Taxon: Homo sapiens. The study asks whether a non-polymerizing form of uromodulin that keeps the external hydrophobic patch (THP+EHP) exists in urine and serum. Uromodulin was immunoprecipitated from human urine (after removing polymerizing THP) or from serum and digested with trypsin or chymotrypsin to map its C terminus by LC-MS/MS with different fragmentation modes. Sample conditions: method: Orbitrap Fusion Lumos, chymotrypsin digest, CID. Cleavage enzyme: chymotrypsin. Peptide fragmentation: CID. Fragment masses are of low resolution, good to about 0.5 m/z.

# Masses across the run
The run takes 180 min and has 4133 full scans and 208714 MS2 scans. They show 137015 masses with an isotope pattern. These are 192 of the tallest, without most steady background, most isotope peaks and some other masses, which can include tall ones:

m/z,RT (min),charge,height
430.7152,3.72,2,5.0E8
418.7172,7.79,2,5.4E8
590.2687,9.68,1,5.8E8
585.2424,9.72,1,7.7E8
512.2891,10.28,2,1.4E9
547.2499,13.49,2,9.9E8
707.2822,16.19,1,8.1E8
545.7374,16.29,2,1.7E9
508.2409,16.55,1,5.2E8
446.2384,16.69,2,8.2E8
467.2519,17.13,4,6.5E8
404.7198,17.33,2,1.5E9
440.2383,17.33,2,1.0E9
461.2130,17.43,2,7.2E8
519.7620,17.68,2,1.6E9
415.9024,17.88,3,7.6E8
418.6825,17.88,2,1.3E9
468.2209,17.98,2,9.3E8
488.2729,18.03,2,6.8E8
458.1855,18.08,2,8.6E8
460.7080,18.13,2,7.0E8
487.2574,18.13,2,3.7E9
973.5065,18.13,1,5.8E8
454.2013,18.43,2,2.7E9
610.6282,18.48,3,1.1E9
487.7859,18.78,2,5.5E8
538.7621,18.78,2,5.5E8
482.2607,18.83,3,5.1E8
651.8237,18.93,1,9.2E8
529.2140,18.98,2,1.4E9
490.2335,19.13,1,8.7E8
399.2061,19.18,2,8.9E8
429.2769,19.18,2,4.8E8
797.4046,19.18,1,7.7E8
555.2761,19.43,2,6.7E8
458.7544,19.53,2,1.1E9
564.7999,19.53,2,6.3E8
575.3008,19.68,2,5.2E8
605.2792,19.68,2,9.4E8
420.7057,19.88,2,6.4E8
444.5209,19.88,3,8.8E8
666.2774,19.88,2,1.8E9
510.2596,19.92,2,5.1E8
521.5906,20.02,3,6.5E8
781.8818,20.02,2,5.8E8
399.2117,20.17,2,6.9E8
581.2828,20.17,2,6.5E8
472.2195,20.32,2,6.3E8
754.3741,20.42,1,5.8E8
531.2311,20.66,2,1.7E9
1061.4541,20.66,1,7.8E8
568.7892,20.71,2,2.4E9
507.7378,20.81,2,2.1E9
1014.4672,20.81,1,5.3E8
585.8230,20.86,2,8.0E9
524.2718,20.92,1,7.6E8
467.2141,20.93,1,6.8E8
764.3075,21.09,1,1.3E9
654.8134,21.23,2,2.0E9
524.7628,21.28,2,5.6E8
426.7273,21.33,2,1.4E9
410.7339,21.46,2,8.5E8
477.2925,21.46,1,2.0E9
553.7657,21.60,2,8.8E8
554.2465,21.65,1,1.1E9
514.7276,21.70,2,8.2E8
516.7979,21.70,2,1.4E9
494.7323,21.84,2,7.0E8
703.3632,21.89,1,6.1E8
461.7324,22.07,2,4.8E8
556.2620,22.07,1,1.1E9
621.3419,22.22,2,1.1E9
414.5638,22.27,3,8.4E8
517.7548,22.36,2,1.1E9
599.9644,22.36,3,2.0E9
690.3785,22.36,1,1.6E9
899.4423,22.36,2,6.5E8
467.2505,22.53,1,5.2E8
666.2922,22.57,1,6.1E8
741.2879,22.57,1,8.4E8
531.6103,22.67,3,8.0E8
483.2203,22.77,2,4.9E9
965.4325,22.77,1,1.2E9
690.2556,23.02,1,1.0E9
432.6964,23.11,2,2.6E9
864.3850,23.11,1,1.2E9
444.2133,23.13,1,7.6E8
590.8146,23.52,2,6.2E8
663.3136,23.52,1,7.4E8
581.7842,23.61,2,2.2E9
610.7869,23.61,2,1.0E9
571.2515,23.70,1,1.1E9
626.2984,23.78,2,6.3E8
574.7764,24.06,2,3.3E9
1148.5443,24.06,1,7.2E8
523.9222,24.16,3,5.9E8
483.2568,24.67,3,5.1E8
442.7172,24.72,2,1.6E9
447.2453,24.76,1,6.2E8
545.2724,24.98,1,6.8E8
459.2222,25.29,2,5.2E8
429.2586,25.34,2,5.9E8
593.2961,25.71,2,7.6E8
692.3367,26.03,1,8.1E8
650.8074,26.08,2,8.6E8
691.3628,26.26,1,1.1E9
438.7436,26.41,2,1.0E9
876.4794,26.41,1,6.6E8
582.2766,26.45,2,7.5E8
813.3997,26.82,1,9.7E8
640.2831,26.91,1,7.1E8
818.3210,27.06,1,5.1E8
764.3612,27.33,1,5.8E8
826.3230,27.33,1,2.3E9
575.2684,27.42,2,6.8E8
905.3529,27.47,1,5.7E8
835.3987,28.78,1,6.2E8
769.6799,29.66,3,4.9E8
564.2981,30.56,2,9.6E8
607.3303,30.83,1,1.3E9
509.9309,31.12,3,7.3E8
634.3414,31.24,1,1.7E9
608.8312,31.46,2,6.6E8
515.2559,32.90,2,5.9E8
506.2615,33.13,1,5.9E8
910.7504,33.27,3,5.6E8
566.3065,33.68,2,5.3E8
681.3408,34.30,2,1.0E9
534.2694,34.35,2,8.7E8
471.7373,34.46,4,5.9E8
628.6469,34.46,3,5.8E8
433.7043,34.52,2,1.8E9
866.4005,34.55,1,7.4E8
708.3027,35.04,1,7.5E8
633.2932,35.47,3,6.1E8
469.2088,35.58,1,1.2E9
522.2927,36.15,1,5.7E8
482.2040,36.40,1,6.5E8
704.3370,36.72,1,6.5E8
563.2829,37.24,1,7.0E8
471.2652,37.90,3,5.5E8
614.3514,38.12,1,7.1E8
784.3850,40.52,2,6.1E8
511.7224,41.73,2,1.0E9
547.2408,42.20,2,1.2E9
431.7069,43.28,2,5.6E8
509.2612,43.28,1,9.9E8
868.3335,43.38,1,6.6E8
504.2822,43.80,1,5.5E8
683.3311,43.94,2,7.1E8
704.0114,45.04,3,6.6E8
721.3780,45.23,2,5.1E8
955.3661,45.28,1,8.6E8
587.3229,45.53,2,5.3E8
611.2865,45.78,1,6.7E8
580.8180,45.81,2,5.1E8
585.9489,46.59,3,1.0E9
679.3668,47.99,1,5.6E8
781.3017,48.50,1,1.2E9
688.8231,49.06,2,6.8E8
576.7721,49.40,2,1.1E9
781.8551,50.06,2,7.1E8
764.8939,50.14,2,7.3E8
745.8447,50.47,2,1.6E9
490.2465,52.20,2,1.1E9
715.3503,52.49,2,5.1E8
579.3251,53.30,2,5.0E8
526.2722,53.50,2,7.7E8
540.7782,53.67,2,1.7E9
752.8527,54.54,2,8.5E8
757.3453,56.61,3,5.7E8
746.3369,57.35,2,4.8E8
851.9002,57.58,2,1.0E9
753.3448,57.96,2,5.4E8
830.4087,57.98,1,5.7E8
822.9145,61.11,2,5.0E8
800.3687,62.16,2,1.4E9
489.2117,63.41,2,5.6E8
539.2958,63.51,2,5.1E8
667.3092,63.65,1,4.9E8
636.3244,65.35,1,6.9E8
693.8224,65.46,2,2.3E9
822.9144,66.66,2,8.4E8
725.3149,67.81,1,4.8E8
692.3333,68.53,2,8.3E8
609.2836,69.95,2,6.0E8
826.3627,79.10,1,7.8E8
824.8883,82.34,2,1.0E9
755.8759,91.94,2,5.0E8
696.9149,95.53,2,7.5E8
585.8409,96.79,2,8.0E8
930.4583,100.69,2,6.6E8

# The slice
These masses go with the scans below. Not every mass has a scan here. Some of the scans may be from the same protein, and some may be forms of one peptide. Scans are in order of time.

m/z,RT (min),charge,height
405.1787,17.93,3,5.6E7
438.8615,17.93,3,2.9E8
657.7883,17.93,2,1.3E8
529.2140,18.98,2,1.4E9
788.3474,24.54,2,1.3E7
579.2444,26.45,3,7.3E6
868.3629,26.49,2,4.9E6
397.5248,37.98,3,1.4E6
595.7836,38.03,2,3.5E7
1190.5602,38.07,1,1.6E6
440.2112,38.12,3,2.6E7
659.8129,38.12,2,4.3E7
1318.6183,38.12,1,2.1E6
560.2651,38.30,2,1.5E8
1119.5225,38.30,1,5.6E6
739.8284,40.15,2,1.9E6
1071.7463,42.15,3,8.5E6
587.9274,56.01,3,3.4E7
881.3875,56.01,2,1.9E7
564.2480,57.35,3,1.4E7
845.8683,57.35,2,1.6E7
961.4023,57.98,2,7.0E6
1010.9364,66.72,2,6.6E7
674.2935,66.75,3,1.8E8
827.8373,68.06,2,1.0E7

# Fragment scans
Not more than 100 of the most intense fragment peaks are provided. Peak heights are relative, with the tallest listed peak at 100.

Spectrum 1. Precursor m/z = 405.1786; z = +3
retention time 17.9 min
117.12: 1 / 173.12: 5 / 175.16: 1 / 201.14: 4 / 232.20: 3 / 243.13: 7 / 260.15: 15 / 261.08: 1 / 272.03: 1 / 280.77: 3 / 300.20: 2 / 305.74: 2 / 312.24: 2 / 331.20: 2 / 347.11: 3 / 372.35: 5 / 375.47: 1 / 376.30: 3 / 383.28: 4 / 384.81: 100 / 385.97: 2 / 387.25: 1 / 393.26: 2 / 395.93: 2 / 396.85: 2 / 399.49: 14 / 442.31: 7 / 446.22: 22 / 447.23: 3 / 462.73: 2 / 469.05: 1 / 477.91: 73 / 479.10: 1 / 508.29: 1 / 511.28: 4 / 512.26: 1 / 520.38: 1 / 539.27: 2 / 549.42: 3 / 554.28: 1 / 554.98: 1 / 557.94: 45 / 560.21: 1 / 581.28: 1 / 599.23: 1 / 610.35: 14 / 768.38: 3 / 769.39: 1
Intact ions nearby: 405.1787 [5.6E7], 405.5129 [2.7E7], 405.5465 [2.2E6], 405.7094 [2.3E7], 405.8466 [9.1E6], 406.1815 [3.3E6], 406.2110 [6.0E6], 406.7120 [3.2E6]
Peak annotations: 384.81 y6(2+), 477.91 y8(2+), 557.94 y9(2+), 446.22 b4, 260.15 b2, 399.49 prec-H2O(3+), 442.31 y7(2+), 383.28 y3, 511.28 y4, 447.23 b4+i, 232.20 a2, 768.38 y6, 512.26 y4+i, 769.39 y6+i
Possible identities:
* VC[Carbamidomethyl]ADPC[Carbamidomethyl]QAHR	99%

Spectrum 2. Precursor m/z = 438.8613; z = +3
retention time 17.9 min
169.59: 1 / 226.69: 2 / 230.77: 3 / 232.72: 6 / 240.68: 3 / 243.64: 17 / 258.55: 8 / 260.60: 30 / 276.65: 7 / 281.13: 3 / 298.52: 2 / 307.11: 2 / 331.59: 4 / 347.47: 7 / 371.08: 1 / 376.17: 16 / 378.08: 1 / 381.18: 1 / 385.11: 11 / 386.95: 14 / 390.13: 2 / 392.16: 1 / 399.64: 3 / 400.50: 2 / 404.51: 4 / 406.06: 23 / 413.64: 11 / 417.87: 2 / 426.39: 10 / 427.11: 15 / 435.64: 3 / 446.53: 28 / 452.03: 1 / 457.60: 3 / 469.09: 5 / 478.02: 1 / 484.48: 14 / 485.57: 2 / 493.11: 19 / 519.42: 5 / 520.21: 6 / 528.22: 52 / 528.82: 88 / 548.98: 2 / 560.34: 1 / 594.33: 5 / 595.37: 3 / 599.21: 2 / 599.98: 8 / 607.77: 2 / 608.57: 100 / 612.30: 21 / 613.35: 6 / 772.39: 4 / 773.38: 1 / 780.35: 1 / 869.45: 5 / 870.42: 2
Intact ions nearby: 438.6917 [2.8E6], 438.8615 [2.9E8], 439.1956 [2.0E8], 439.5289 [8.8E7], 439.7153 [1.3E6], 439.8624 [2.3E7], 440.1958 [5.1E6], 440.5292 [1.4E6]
Against scan 1, the neutral mass is about 101.05 Da heavier. The two peak together, so the shorter may have broken off the longer in the ion source. Recurring here: that scan's b2 and b4. Shifted by that mass, divided by the ion's charge: scan 1's y3 to 484.48 (y4 here), y6(2+) to 435.64 (y7(2+) here), y7(2+) to 493.11 (y8(2+) here), y8(2+) to 528.22 (y9(2+) here), y9(2+) to 608.57 (y10(2+) here).
Peak annotations: 608.57 y10(2+), 528.22 y9(2+), 260.60 b2, 446.53 b4, 493.11 y8(2+), 386.95 y6(2+), 484.48 y4, 413.64 y3, 276.65 y2, 331.59 b3, 435.64 y7(2+), 307.11 y5(2+), 485.57 y4+i
Possible identities:
* VC[Carbamidomethyl]ADPC[Carbamidomethyl]QAHRT	99%

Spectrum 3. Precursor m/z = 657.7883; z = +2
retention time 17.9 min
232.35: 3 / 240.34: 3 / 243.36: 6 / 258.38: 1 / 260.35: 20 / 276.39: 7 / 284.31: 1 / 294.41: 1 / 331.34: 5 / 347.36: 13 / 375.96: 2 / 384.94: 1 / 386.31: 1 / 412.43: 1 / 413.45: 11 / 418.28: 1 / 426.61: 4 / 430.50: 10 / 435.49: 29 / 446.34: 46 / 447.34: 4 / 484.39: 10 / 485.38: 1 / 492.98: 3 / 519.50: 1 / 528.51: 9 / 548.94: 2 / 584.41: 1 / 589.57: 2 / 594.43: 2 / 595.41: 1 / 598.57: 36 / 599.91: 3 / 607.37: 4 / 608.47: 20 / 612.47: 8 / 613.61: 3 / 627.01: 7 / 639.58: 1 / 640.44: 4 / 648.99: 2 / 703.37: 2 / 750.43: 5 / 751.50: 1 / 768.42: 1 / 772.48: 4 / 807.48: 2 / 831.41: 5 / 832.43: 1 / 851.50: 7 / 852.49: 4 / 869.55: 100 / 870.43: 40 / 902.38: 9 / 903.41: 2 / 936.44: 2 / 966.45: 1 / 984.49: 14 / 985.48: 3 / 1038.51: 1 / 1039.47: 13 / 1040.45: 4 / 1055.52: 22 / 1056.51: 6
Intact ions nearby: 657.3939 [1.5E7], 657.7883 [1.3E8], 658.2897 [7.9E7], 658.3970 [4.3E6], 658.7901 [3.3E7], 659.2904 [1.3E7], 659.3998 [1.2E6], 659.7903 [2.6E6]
Same neutral mass as scan 2, at another charge and at about the same time. The peaks in common include scan 2's b4, y2, y3, y4, y7(2+), y8(2+), y9(2+) and y10(2+).
Peak annotations: 869.55 y7, 446.34 b4, 870.43 y7+i, 598.57 b10(2+), 435.49 y7(2+), 1055.52 y9, 260.35 b2, 608.47 y10(2+), 984.49 y8, 1039.47 b9, 413.45 y3, 484.39 y4, 902.38 b8, 528.51 y9(2+), 612.47 y5, 276.39 y2, 851.50 y7-H2O, 1056.51 y9+i, 331.34 b3, 831.41 b7, 447.34 b4+i, 1040.45 b9+i, 772.48 y6, 985.48 y8+i, 232.35 a2, 492.98 y8(2+), 613.61 y5+i, 648.99 prec-H2O(2+), 903.41 b8+i, 703.37 b6, 485.38 y4+i, 832.43 b7+i
Possible identities:
* VC[Carbamidomethyl]ADPC[Carbamidomethyl]QAHRT	99%

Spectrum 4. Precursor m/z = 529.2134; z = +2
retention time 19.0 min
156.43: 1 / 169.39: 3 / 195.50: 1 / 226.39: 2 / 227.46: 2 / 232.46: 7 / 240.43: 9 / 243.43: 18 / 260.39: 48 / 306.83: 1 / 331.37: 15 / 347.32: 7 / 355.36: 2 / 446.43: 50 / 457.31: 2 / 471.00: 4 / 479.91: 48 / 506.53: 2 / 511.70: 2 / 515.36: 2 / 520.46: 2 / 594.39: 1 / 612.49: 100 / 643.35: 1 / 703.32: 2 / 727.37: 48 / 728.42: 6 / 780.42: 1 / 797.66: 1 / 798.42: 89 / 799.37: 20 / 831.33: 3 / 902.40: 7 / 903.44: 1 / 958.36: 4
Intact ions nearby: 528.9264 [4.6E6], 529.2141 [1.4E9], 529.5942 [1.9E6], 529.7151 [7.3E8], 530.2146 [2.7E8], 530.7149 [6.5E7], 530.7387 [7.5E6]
Against scan 1, the neutral mass is about 156.10 Da lighter. Shared peaks include scan 1's b2 and b4. Moved by the same mass, divided by the ion's charge: that scan's y4 to 355.36 (y3 here), y6 to 612.49 (y5 here), y9(2+) to 479.91 (y8(2+) here).
Peak annotations: 612.49 y5, 798.42 y7, 446.43 b4, 260.39 b2, 727.37 y6, 479.91 y8(2+), 799.37 y7+i, 331.37 b3, 902.40 b8, 232.46 a2, 728.42 y6+i, 958.36 y8, 471.00 y8-H2O(2+), 831.33 b7, 703.32 b6, 355.36 y3, 903.44 b8+i
Possible identities:
* VC[Carbamidomethyl]ADPC[Carbamidomethyl]QAH	99%

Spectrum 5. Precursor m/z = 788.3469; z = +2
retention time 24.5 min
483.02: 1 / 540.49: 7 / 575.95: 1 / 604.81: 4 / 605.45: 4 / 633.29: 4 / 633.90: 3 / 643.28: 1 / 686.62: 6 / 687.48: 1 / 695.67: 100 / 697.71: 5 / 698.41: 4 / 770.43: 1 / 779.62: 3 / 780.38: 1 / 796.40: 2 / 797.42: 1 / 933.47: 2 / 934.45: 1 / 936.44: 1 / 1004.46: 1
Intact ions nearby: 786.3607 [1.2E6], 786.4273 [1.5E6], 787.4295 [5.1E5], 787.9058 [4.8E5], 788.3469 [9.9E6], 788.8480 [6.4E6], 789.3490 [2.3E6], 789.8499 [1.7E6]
Peak annotations: 695.67 y11(2+), 633.29 b11(2+), 933.47 y7, 934.45 y7+i, 643.28 b6, 936.44 b8
Possible identities:
* ADPC[Carbamidomethyl]QAHRTLDEY	99%

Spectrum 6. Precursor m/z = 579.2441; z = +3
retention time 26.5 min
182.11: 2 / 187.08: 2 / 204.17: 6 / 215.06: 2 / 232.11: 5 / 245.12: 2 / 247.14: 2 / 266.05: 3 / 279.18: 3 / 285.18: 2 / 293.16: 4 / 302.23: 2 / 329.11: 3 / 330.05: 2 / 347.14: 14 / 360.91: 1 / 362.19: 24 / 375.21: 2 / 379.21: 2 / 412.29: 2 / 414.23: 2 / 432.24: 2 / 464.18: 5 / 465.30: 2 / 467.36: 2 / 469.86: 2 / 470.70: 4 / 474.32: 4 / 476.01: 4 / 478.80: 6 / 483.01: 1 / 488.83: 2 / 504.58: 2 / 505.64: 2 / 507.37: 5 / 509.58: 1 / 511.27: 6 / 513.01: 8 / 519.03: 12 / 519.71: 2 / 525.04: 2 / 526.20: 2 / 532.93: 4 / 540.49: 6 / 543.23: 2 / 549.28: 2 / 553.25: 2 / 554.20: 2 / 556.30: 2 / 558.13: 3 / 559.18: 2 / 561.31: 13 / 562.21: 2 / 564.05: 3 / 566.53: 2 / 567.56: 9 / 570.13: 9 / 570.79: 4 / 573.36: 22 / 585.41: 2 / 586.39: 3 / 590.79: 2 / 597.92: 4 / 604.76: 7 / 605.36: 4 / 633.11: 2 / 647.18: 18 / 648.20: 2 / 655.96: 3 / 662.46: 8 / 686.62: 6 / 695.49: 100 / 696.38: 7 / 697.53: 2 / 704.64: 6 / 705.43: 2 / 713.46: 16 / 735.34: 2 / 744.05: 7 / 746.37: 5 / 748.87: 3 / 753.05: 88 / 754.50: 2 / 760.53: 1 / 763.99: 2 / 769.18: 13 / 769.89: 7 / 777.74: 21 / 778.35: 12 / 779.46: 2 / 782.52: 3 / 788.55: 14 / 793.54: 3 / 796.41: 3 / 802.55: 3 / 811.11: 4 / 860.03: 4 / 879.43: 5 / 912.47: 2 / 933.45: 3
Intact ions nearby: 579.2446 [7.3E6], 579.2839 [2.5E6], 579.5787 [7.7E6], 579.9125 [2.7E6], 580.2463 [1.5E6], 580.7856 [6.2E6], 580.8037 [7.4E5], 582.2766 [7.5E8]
Against scan 5, this peptide measures about 160.03 Da heavier. Recurring here: scan 5's y7 and y11(2+). Shifted by that mass, divided by the ion's charge: scan 5's b11(2+) to 713.46 (b12(2+) here).
Peak annotations: 695.49 y11(2+), 753.05 y12(2+), 573.36 prec-H2O(3+), 777.74 b13(2+), 713.46 b12(2+), 347.14 b3, 788.55 y13(2+), 769.18 b13-H2O(2+) or b13-NH3(2+), 519.03 b13(3+), 204.17 a2, 232.11 b2, 293.16 y2-H2O, 933.45 y7, 329.11 b3-H2O, 796.41 y6, 182.11 y1, 467.36 y7(2+)
Possible identities:
* C[Carbamidomethyl]ADPC[Carbamidomethyl]QAHRTLDEY	99%

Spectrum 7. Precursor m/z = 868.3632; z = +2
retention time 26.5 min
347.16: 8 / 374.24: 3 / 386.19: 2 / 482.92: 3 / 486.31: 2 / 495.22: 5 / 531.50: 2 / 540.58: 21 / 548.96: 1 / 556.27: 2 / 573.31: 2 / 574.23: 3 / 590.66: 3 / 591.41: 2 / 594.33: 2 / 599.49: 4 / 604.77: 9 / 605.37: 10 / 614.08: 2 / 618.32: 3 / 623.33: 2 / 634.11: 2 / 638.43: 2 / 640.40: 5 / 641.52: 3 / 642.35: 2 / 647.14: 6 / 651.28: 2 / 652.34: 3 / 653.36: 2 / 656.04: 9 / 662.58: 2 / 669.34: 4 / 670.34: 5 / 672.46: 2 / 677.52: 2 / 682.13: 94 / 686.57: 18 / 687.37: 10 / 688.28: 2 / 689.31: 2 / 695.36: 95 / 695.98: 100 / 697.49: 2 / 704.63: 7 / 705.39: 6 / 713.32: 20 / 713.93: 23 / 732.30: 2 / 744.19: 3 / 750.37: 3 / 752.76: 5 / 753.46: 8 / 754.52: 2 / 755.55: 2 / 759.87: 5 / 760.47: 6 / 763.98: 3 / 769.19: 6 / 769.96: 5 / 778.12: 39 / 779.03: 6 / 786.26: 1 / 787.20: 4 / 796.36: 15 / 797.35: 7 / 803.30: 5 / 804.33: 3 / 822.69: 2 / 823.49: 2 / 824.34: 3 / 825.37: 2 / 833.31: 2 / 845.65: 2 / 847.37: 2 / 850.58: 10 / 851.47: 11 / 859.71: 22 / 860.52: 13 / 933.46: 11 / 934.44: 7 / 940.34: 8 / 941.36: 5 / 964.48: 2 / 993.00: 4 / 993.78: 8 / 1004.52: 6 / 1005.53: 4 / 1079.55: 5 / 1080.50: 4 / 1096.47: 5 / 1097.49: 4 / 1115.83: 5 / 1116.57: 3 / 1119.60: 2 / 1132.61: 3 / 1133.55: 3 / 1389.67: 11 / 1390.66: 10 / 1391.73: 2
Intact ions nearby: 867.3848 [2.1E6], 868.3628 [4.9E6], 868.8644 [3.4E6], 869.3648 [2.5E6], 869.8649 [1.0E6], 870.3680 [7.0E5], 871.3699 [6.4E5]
The same neutral mass as scan 6, at another charge and at about the same time. Shared peaks include that scan's b3, b12(2+), b13(2+), y6, y7 and y11(2+).
Peak annotations: 695.36 y11(2+), 778.12 b13(2+), 713.32 b12(2+), 686.57 y11-H2O(2+), 796.36 y6, 933.46 y7, 1389.67 y11, 1390.66 y11+i, 656.04 b11(2+), 940.34 b8, 347.16 b3, 934.44 y7+i, 797.35 y6+i, 1004.52 y8, 803.30 b7, 1096.47 b9, 640.40 y5, 941.36 b8+i, 1005.53 y8+i, 1097.49 b9+i, 1132.61 y9, 804.33 b7+i, 1133.55 y9+i, 732.30 b6
Possible identities:
* C[Carbamidomethyl]ADPC[Carbamidomethyl]QAHRTLDEY	99%

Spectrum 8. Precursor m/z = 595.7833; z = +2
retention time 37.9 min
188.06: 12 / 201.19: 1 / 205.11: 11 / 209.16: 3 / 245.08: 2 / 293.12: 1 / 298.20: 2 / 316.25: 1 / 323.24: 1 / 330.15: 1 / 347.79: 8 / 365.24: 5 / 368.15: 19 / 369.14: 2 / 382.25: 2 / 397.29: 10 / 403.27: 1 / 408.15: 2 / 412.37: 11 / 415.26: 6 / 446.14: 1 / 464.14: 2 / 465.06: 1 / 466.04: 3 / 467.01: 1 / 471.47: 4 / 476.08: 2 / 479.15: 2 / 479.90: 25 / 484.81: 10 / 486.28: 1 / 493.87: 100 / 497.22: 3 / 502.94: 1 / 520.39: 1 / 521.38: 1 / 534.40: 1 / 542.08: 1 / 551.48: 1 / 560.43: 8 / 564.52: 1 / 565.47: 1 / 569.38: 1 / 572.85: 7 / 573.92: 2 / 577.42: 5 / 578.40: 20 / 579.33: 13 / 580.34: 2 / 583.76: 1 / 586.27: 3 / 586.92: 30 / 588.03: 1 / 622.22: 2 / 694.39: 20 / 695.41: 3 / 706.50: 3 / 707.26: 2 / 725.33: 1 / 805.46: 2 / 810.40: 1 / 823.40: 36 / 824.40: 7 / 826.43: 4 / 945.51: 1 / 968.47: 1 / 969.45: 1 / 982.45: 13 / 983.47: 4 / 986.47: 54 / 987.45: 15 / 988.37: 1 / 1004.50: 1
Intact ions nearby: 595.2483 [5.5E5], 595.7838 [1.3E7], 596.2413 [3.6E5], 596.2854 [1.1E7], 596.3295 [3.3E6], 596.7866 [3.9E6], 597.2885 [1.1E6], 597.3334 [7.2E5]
Peak annotations: 493.87 b8(2+), 986.47 b8, 823.40 b7, 586.92 prec-H2O(2+), 694.39 b6, 368.15 y2, 987.45 b8+i, 982.45 y7, 188.06 y1-NH3, 205.11 y1, 412.37 b7(2+), 484.81 b8-H2O(2+), 347.79 b6(2+), 560.43 y8(2+), 824.40 b7+i, 365.24 b3, 826.43 y6, 983.47 y7+i, 695.41 b6+i, 497.22 y3, 209.16 b2, 479.15 y3-H2O, 369.14 y2+i
Possible identities:
* AHRTLDEYW	99%

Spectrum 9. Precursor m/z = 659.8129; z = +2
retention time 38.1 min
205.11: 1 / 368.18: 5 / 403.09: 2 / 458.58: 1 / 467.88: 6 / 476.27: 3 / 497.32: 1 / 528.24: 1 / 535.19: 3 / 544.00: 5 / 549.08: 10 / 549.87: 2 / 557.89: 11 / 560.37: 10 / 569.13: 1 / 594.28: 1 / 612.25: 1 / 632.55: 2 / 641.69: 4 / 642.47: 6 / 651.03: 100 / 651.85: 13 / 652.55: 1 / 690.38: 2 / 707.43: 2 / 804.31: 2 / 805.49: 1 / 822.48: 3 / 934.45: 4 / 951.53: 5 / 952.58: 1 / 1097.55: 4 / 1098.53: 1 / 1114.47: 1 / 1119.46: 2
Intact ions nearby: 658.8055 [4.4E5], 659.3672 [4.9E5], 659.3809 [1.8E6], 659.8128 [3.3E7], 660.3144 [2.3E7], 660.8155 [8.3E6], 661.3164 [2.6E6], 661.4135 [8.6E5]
Against scan 8, the neutral mass is about 128.06 Da heavier. The peaks in common include that scan's y1, y2, y3 and y8(2+). Shifted by that mass, divided by the ion's charge: that scan's b6 to 822.48 (b7 here), b7 to 951.53 (b8 here), b8(2+) to 557.89 (b9(2+) here).
Peak annotations: 651.03 prec-H2O(2+), 557.89 b9(2+), 560.37 y8(2+), 368.18 y2, 951.53 b8, 934.45 b8-NH3, 1097.55 b9-NH3, 476.27 b4-NH3, 822.48 b7, 707.43 b6, 1119.46 y8, 690.38 b6-NH3, 1098.53 b9-NH3+i, 612.25 y4, 205.11 y1, 952.58 b8+i, 497.32 y3
Possible identities:
* QAHRTLDEYW	99%

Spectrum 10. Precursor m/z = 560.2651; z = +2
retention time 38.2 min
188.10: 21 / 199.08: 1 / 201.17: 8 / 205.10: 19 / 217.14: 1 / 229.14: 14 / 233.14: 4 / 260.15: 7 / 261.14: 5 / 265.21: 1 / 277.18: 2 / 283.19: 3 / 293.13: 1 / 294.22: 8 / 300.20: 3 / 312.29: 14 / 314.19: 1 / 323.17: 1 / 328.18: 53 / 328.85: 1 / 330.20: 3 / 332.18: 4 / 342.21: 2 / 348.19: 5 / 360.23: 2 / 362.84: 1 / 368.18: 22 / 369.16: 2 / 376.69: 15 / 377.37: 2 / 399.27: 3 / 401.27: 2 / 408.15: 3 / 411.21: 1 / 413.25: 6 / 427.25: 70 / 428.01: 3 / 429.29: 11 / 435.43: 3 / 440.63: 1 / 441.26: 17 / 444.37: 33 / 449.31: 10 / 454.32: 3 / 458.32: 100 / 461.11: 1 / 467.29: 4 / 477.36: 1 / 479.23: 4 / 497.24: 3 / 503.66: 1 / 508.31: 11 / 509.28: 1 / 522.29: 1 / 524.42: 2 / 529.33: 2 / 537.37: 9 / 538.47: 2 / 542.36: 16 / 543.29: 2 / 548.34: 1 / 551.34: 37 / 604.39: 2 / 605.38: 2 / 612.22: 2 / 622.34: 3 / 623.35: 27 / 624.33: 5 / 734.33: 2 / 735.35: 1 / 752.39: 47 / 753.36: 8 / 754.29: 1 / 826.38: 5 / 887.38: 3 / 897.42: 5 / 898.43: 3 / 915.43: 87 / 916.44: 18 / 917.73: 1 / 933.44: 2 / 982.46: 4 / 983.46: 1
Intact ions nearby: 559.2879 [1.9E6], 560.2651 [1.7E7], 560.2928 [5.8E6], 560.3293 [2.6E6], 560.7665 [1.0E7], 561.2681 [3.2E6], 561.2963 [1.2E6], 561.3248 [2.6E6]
Compared with scan 8, the neutral mass is about 71.04 Da lighter. Recurring here: scan 8's y1, y2, y3, y6 and y7. Shifted by that mass, divided by the ion's charge: scan 8's b3 to 294.22 (b2 here), b6 to 623.35 (b5 here), b6(2+) to 312.29 (b5(2+) here), b7 to 752.39 (b6 here), b7(2+) to 376.69 (b6(2+) here).
Peak annotations: 458.32 b7(2+), 915.43 b7, 752.39 b6, 551.34 prec-H2O(2+), 623.35 b5, 368.18 y2, 188.10 y1-NH3, 205.10 y1, 916.44 b7+i, 376.69 b6(2+), 312.29 b5(2+), 508.31 b4, 753.36 b6+i, 294.22 b2, 826.38 y6, 897.42 b7-H2O, 624.33 b5+i, 982.46 y7, 479.23 y3-H2O, 497.24 y3, 277.18 b2-NH3, 369.16 y2+i, 509.28 b4+i, 983.46 y7+i
Possible identities:
* HRTLDEYW	99%

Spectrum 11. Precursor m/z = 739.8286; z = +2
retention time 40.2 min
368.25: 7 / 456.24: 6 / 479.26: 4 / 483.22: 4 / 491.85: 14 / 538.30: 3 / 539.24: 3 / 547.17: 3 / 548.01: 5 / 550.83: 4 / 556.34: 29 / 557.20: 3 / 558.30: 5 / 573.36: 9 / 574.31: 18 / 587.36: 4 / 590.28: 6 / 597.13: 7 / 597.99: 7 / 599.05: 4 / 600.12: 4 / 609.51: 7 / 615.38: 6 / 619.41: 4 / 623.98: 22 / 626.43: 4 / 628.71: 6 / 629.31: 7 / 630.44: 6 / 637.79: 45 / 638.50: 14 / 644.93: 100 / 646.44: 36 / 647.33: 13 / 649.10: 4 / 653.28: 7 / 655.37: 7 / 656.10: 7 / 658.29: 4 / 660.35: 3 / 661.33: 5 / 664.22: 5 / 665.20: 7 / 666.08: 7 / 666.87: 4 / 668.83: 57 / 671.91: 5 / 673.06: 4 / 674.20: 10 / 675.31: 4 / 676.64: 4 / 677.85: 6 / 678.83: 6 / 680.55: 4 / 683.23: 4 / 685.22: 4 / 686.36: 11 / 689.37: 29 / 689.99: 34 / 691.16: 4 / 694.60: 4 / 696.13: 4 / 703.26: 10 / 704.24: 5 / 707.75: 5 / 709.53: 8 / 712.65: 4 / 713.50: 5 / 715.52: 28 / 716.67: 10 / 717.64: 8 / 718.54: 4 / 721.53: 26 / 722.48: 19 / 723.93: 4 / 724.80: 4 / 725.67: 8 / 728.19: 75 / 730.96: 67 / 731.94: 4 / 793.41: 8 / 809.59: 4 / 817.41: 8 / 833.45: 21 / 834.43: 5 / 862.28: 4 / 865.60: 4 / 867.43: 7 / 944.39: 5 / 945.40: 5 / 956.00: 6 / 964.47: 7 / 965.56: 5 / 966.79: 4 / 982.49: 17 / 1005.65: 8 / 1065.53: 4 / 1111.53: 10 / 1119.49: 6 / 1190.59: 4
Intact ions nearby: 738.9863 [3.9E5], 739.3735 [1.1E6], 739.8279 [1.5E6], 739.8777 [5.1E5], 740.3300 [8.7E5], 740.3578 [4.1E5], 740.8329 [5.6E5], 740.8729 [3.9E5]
Compared with scan 9, the neutral mass is about 160.03 Da heavier. The peaks in common include that scan's y2 and y8. Shifted by that mass, divided by the ion's charge: scan 9's b6 to 867.43 (b7 here), b8 to 1111.53 (b9 here), b9(2+) to 637.79 (b10(2+) here).
Peak annotations: 730.96 prec-H2O(2+), 637.79 b10(2+), 556.34 b9(2+), 982.49 y7 or b8, 491.85 y7(2+) or b8(2+), 1111.53 b9, 867.43 b7, 653.28 b5, 368.25 y2, 1119.49 y8, 1190.59 y9
Possible identities:
* C[Carbamidomethyl]QAHRTLDEYW	99%

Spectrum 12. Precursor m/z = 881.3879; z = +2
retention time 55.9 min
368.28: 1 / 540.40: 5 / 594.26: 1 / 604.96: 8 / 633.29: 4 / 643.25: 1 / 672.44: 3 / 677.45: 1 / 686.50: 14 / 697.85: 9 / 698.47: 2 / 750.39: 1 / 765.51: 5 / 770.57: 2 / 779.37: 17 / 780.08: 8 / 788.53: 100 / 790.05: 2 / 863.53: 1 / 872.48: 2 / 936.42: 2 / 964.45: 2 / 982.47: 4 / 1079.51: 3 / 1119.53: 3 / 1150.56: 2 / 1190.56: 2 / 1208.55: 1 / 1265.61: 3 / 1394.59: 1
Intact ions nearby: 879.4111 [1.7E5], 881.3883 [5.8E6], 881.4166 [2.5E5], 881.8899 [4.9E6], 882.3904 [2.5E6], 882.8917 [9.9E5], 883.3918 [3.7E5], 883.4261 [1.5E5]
Relative to scan 5, the neutral mass is about 186.08 Da heavier. Recurring here: scan 5's b6, b8 and b11(2+). Shifted by that mass, divided by the ion's charge: that scan's y7 to 1119.53 (y8 here), y11(2+) to 788.53 (y12(2+) here).
Peak annotations: 788.53 y12(2+), 779.37 b13(2+) or y12-H2O(2+), 697.85 b12(2+), 633.29 b11(2+), 982.47 y7, 1119.53 y8, 1265.61 b11, 872.48 prec-H2O(2+), 1150.56 b10, 936.42 b8, 964.45 y7-H2O, 1394.59 b12, 643.25 b6, 594.26 y4-H2O
Possible identities:
* ADPC[Carbamidomethyl]QAHRTLDEYW	99%

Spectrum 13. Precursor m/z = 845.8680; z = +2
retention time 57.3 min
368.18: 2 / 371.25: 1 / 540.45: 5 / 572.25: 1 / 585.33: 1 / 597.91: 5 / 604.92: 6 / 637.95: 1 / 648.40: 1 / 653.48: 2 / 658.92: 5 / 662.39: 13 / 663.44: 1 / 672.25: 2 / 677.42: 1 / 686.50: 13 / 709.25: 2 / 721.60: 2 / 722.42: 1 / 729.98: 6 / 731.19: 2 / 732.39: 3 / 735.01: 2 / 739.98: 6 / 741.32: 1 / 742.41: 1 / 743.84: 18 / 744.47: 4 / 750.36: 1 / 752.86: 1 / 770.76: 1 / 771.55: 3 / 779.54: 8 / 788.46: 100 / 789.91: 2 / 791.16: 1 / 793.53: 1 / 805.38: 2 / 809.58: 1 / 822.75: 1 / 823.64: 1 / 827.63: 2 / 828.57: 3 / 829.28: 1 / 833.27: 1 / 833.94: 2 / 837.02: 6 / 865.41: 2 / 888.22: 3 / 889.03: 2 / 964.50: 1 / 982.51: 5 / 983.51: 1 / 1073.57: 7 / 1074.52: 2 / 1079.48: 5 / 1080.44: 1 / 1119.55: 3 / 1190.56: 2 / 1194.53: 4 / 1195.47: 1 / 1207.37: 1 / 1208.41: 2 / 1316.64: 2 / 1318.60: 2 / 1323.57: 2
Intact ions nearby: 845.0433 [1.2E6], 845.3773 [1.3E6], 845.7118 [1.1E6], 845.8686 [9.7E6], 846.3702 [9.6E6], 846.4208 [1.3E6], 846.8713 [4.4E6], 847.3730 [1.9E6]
Relative to scan 12, this peptide measures about 71.04 Da lighter. Shared peaks include that scan's y7, y8 and y12(2+). Shifted by that mass, divided by the ion's charge: scan 12's b10 to 1079.48 (b9 here), b11 to 1194.53 (b10 here), b12(2+) to 662.39 (b11(2+) here).
Peak annotations: 788.46 y12(2+), 743.84 b12(2+), 662.39 b11(2+), 837.02 prec-H2O(2+), 739.98 y11(2+), 1079.48 b9, 982.51 y7, 1194.53 b10, 1119.55 y8, 1190.56 y9, 1080.44 b9+i, 983.51 y7+i, 1195.47 b10+i
Possible identities:
* DPC[Carbamidomethyl]QAHRTLDEYW	99%

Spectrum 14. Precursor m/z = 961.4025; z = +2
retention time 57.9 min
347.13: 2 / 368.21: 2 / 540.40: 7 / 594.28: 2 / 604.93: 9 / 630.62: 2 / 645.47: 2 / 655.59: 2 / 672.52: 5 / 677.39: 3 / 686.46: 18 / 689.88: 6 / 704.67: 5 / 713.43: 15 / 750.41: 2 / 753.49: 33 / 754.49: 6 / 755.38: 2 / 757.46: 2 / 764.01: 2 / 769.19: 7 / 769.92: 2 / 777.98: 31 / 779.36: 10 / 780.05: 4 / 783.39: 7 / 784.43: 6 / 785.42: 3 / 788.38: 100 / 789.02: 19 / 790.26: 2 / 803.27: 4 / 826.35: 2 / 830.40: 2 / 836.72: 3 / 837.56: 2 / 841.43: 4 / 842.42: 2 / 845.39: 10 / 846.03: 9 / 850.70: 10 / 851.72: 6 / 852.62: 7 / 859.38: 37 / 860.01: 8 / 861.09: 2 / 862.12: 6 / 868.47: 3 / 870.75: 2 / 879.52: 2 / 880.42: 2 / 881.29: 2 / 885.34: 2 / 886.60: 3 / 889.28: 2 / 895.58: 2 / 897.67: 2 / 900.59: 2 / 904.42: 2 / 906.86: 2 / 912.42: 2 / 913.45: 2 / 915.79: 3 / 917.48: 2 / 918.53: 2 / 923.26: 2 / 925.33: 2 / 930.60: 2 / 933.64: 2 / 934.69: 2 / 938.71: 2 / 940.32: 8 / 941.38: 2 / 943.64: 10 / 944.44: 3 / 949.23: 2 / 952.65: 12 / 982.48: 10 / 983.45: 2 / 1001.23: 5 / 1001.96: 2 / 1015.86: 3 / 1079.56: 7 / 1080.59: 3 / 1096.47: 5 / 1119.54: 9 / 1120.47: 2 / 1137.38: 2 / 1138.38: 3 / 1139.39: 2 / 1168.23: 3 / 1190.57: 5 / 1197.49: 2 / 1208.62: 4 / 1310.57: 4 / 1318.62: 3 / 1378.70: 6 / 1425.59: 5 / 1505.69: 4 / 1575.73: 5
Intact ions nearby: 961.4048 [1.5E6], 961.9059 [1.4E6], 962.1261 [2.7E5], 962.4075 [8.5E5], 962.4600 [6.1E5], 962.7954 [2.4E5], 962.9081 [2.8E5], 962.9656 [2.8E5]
Against scan 12, the neutral mass is about 160.03 Da heavier. The peaks in common include that scan's y7, y8 and y12(2+). Shifted by that mass, divided by the ion's charge: that scan's b6 to 803.27 (b7 here), b8 to 1096.47 (b9 here), b10 to 1310.57 (b11 here), b11 to 1425.59 (b12 here), b11(2+) to 713.43 (b12(2+) here).
Peak annotations: 788.38 y12(2+), 859.38 b14(2+), 777.98 b13(2+), 713.43 b12(2+), 952.65 prec-H2O(2+), 779.36 y12-H2O(2+), 982.48 y7, 1119.54 y8, 846.03 y13(2+), 940.32 b8, 1079.56 b9-NH3, 1096.47 b9, 1425.59 b12, 1190.57 y9, 1575.73 y12, 1310.57 b11, 803.27 b7, 1080.59 b9-NH3+i, 1318.62 y10, 347.13 b3, 983.45 y7+i, 1120.47 y8+i, 368.21 y2, 941.38 b8+i
Possible identities:
* C[Carbamidomethyl]ADPC[Carbamidomethyl]QAHRTLDEYW	99%

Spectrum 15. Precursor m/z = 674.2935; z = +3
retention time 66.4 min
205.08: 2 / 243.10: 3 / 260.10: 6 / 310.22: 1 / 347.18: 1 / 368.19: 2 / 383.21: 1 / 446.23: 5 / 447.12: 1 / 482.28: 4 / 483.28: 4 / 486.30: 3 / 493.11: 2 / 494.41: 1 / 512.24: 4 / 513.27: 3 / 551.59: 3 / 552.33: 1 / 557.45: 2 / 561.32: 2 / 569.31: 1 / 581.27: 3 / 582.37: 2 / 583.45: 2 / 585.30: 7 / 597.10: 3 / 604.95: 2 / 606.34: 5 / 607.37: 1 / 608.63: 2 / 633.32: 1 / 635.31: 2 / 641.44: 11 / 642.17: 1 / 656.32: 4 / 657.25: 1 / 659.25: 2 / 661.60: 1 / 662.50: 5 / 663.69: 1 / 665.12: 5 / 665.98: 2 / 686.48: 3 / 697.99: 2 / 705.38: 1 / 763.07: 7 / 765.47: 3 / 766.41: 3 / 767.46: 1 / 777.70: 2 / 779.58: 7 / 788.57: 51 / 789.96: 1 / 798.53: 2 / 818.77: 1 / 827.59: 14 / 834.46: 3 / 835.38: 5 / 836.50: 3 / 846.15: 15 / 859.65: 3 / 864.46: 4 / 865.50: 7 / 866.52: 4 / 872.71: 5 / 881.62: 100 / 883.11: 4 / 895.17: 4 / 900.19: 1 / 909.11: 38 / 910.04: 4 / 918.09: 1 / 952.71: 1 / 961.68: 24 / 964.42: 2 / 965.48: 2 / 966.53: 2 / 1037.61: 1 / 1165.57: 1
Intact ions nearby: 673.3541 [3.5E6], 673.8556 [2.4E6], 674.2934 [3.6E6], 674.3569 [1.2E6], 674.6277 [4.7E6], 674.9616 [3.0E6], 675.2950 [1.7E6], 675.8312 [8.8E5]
Against scan 14, this peptide measures about 99.07 Da heavier. Recurring here: that scan's y12(2+) and y13(2+). Shifted by that mass, divided by the ion's charge: that scan's b3 to 446.23 (b4 here), b12(2+) to 763.07 (b13(2+) here), b13(2+) to 827.59 (b14(2+) here), b14(2+) to 909.11 (b15(2+) here).
Peak annotations: 881.62 y14(2+), 788.57 y12(2+), 909.11 b15(2+), 961.68 y15(2+), 846.15 y13(2+), 827.59 b14(2+), 641.44 y15(3+), 763.07 b13(2+), 260.10 b2, 446.23 b4, 965.48 y7-NH3, 447.12 b4+i
Possible identities:
* VC[Carbamidomethyl]ADPC[Carbamidomethyl]QAHRTLDEYW	99%

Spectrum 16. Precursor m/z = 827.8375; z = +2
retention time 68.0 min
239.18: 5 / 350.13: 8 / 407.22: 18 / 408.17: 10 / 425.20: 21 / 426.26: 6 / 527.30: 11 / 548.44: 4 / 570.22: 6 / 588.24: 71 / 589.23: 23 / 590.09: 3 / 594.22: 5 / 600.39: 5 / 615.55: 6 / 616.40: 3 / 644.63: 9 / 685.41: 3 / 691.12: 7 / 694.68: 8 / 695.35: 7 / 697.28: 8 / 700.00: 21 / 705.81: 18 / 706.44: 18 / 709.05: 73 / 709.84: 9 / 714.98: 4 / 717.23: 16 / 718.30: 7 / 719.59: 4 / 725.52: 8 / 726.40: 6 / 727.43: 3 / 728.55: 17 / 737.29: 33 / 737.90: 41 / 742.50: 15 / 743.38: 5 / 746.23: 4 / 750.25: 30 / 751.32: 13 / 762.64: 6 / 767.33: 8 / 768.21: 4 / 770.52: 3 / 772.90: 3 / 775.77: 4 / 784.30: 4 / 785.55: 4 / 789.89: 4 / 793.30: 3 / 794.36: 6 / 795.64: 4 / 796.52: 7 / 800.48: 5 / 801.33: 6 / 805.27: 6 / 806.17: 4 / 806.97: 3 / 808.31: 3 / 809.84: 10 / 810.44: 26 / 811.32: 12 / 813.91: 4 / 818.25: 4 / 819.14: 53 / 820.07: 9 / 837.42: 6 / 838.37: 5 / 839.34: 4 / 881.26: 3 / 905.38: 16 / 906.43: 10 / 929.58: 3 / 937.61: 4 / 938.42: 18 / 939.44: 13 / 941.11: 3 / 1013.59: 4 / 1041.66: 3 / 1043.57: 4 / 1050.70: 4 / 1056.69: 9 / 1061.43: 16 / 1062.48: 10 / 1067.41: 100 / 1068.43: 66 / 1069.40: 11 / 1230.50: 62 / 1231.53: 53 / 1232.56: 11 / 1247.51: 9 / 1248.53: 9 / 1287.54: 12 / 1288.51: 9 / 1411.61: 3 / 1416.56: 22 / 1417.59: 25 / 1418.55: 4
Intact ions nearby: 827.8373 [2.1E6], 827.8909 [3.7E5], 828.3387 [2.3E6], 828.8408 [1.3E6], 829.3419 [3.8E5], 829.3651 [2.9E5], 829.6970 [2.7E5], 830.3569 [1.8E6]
Peak annotations: 1067.41 b8, 709.05 b11(2+), 588.24 y5, 1068.43 b8+i, 1230.50 b9, 1231.53 b9+i, 819.14 prec-H2O(2+), 737.29 b12(2+), 750.25 b5, 589.23 y5+i, 1416.56 b11, 425.20 y4, 407.22 y4-H2O, 938.42 b7, 705.81 y11(2+), 1061.43 y9, 905.38 y8, 717.23 y6, 751.32 b5+i, 939.44 b7+i, 1287.54 b10, 1062.48 y9+i, 408.17 b3, 906.43 y8+i, 1288.51 b10+i, 1247.51 y10, 350.13 y3-H2O, 718.30 y6+i, 570.22 y5-H2O, 837.42 b6, 426.26 y4+i, 239.18 y2, 594.22 b4, 818.25 y7
Possible identities:
* DEYWRSTEYGEGY	99%

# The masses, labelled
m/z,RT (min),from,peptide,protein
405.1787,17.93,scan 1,VC[Carbamidomethyl]ADPC[Carbamidomethyl]QAHR,UMOD
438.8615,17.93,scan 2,VC[Carbamidomethyl]ADPC[Carbamidomethyl]QAHRT,UMOD
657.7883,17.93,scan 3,VC[Carbamidomethyl]ADPC[Carbamidomethyl]QAHRT,UMOD
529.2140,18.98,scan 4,VC[Carbamidomethyl]ADPC[Carbamidomethyl]QAH,UMOD
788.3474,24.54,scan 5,ADPC[Carbamidomethyl]QAHRTLDEY,UMOD
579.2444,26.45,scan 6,C[Carbamidomethyl]ADPC[Carbamidomethyl]QAHRTLDEY,UMOD
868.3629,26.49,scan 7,C[Carbamidomethyl]ADPC[Carbamidomethyl]QAHRTLDEY,UMOD
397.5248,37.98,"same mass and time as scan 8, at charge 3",AHRTLDEYW,UMOD
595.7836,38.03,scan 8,AHRTLDEYW,UMOD
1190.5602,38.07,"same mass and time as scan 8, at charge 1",AHRTLDEYW,UMOD
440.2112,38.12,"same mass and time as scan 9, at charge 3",QAHRTLDEYW,UMOD
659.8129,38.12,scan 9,QAHRTLDEYW,UMOD
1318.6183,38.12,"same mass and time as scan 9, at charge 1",QAHRTLDEYW,UMOD
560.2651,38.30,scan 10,HRTLDEYW,UMOD
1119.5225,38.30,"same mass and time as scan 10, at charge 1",HRTLDEYW,UMOD
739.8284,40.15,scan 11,C[Carbamidomethyl]QAHRTLDEYW,UMOD
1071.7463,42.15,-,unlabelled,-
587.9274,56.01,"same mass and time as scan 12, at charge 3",ADPC[Carbamidomethyl]QAHRTLDEYW,UMOD
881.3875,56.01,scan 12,ADPC[Carbamidomethyl]QAHRTLDEYW,UMOD
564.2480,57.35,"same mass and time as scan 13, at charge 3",DPC[Carbamidomethyl]QAHRTLDEYW,UMOD
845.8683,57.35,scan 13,DPC[Carbamidomethyl]QAHRTLDEYW,UMOD
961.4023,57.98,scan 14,C[Carbamidomethyl]ADPC[Carbamidomethyl]QAHRTLDEYW,UMOD
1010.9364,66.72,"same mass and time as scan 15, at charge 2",VC[Carbamidomethyl]ADPC[Carbamidomethyl]QAHRTLDEYW,UMOD
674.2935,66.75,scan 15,VC[Carbamidomethyl]ADPC[Carbamidomethyl]QAHRTLDEYW,UMOD
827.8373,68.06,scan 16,DEYWRSTEYGEGY,UMOD

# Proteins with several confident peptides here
- Scans 1, 2, 3, 4, 5, 6, 7, 8, 9, 10, 11, 12, 13, 14, 15 and 16: 14 peptides of Uromodulin (UMOD, P07911). These scans cover residues 169-193 of its 640 residues.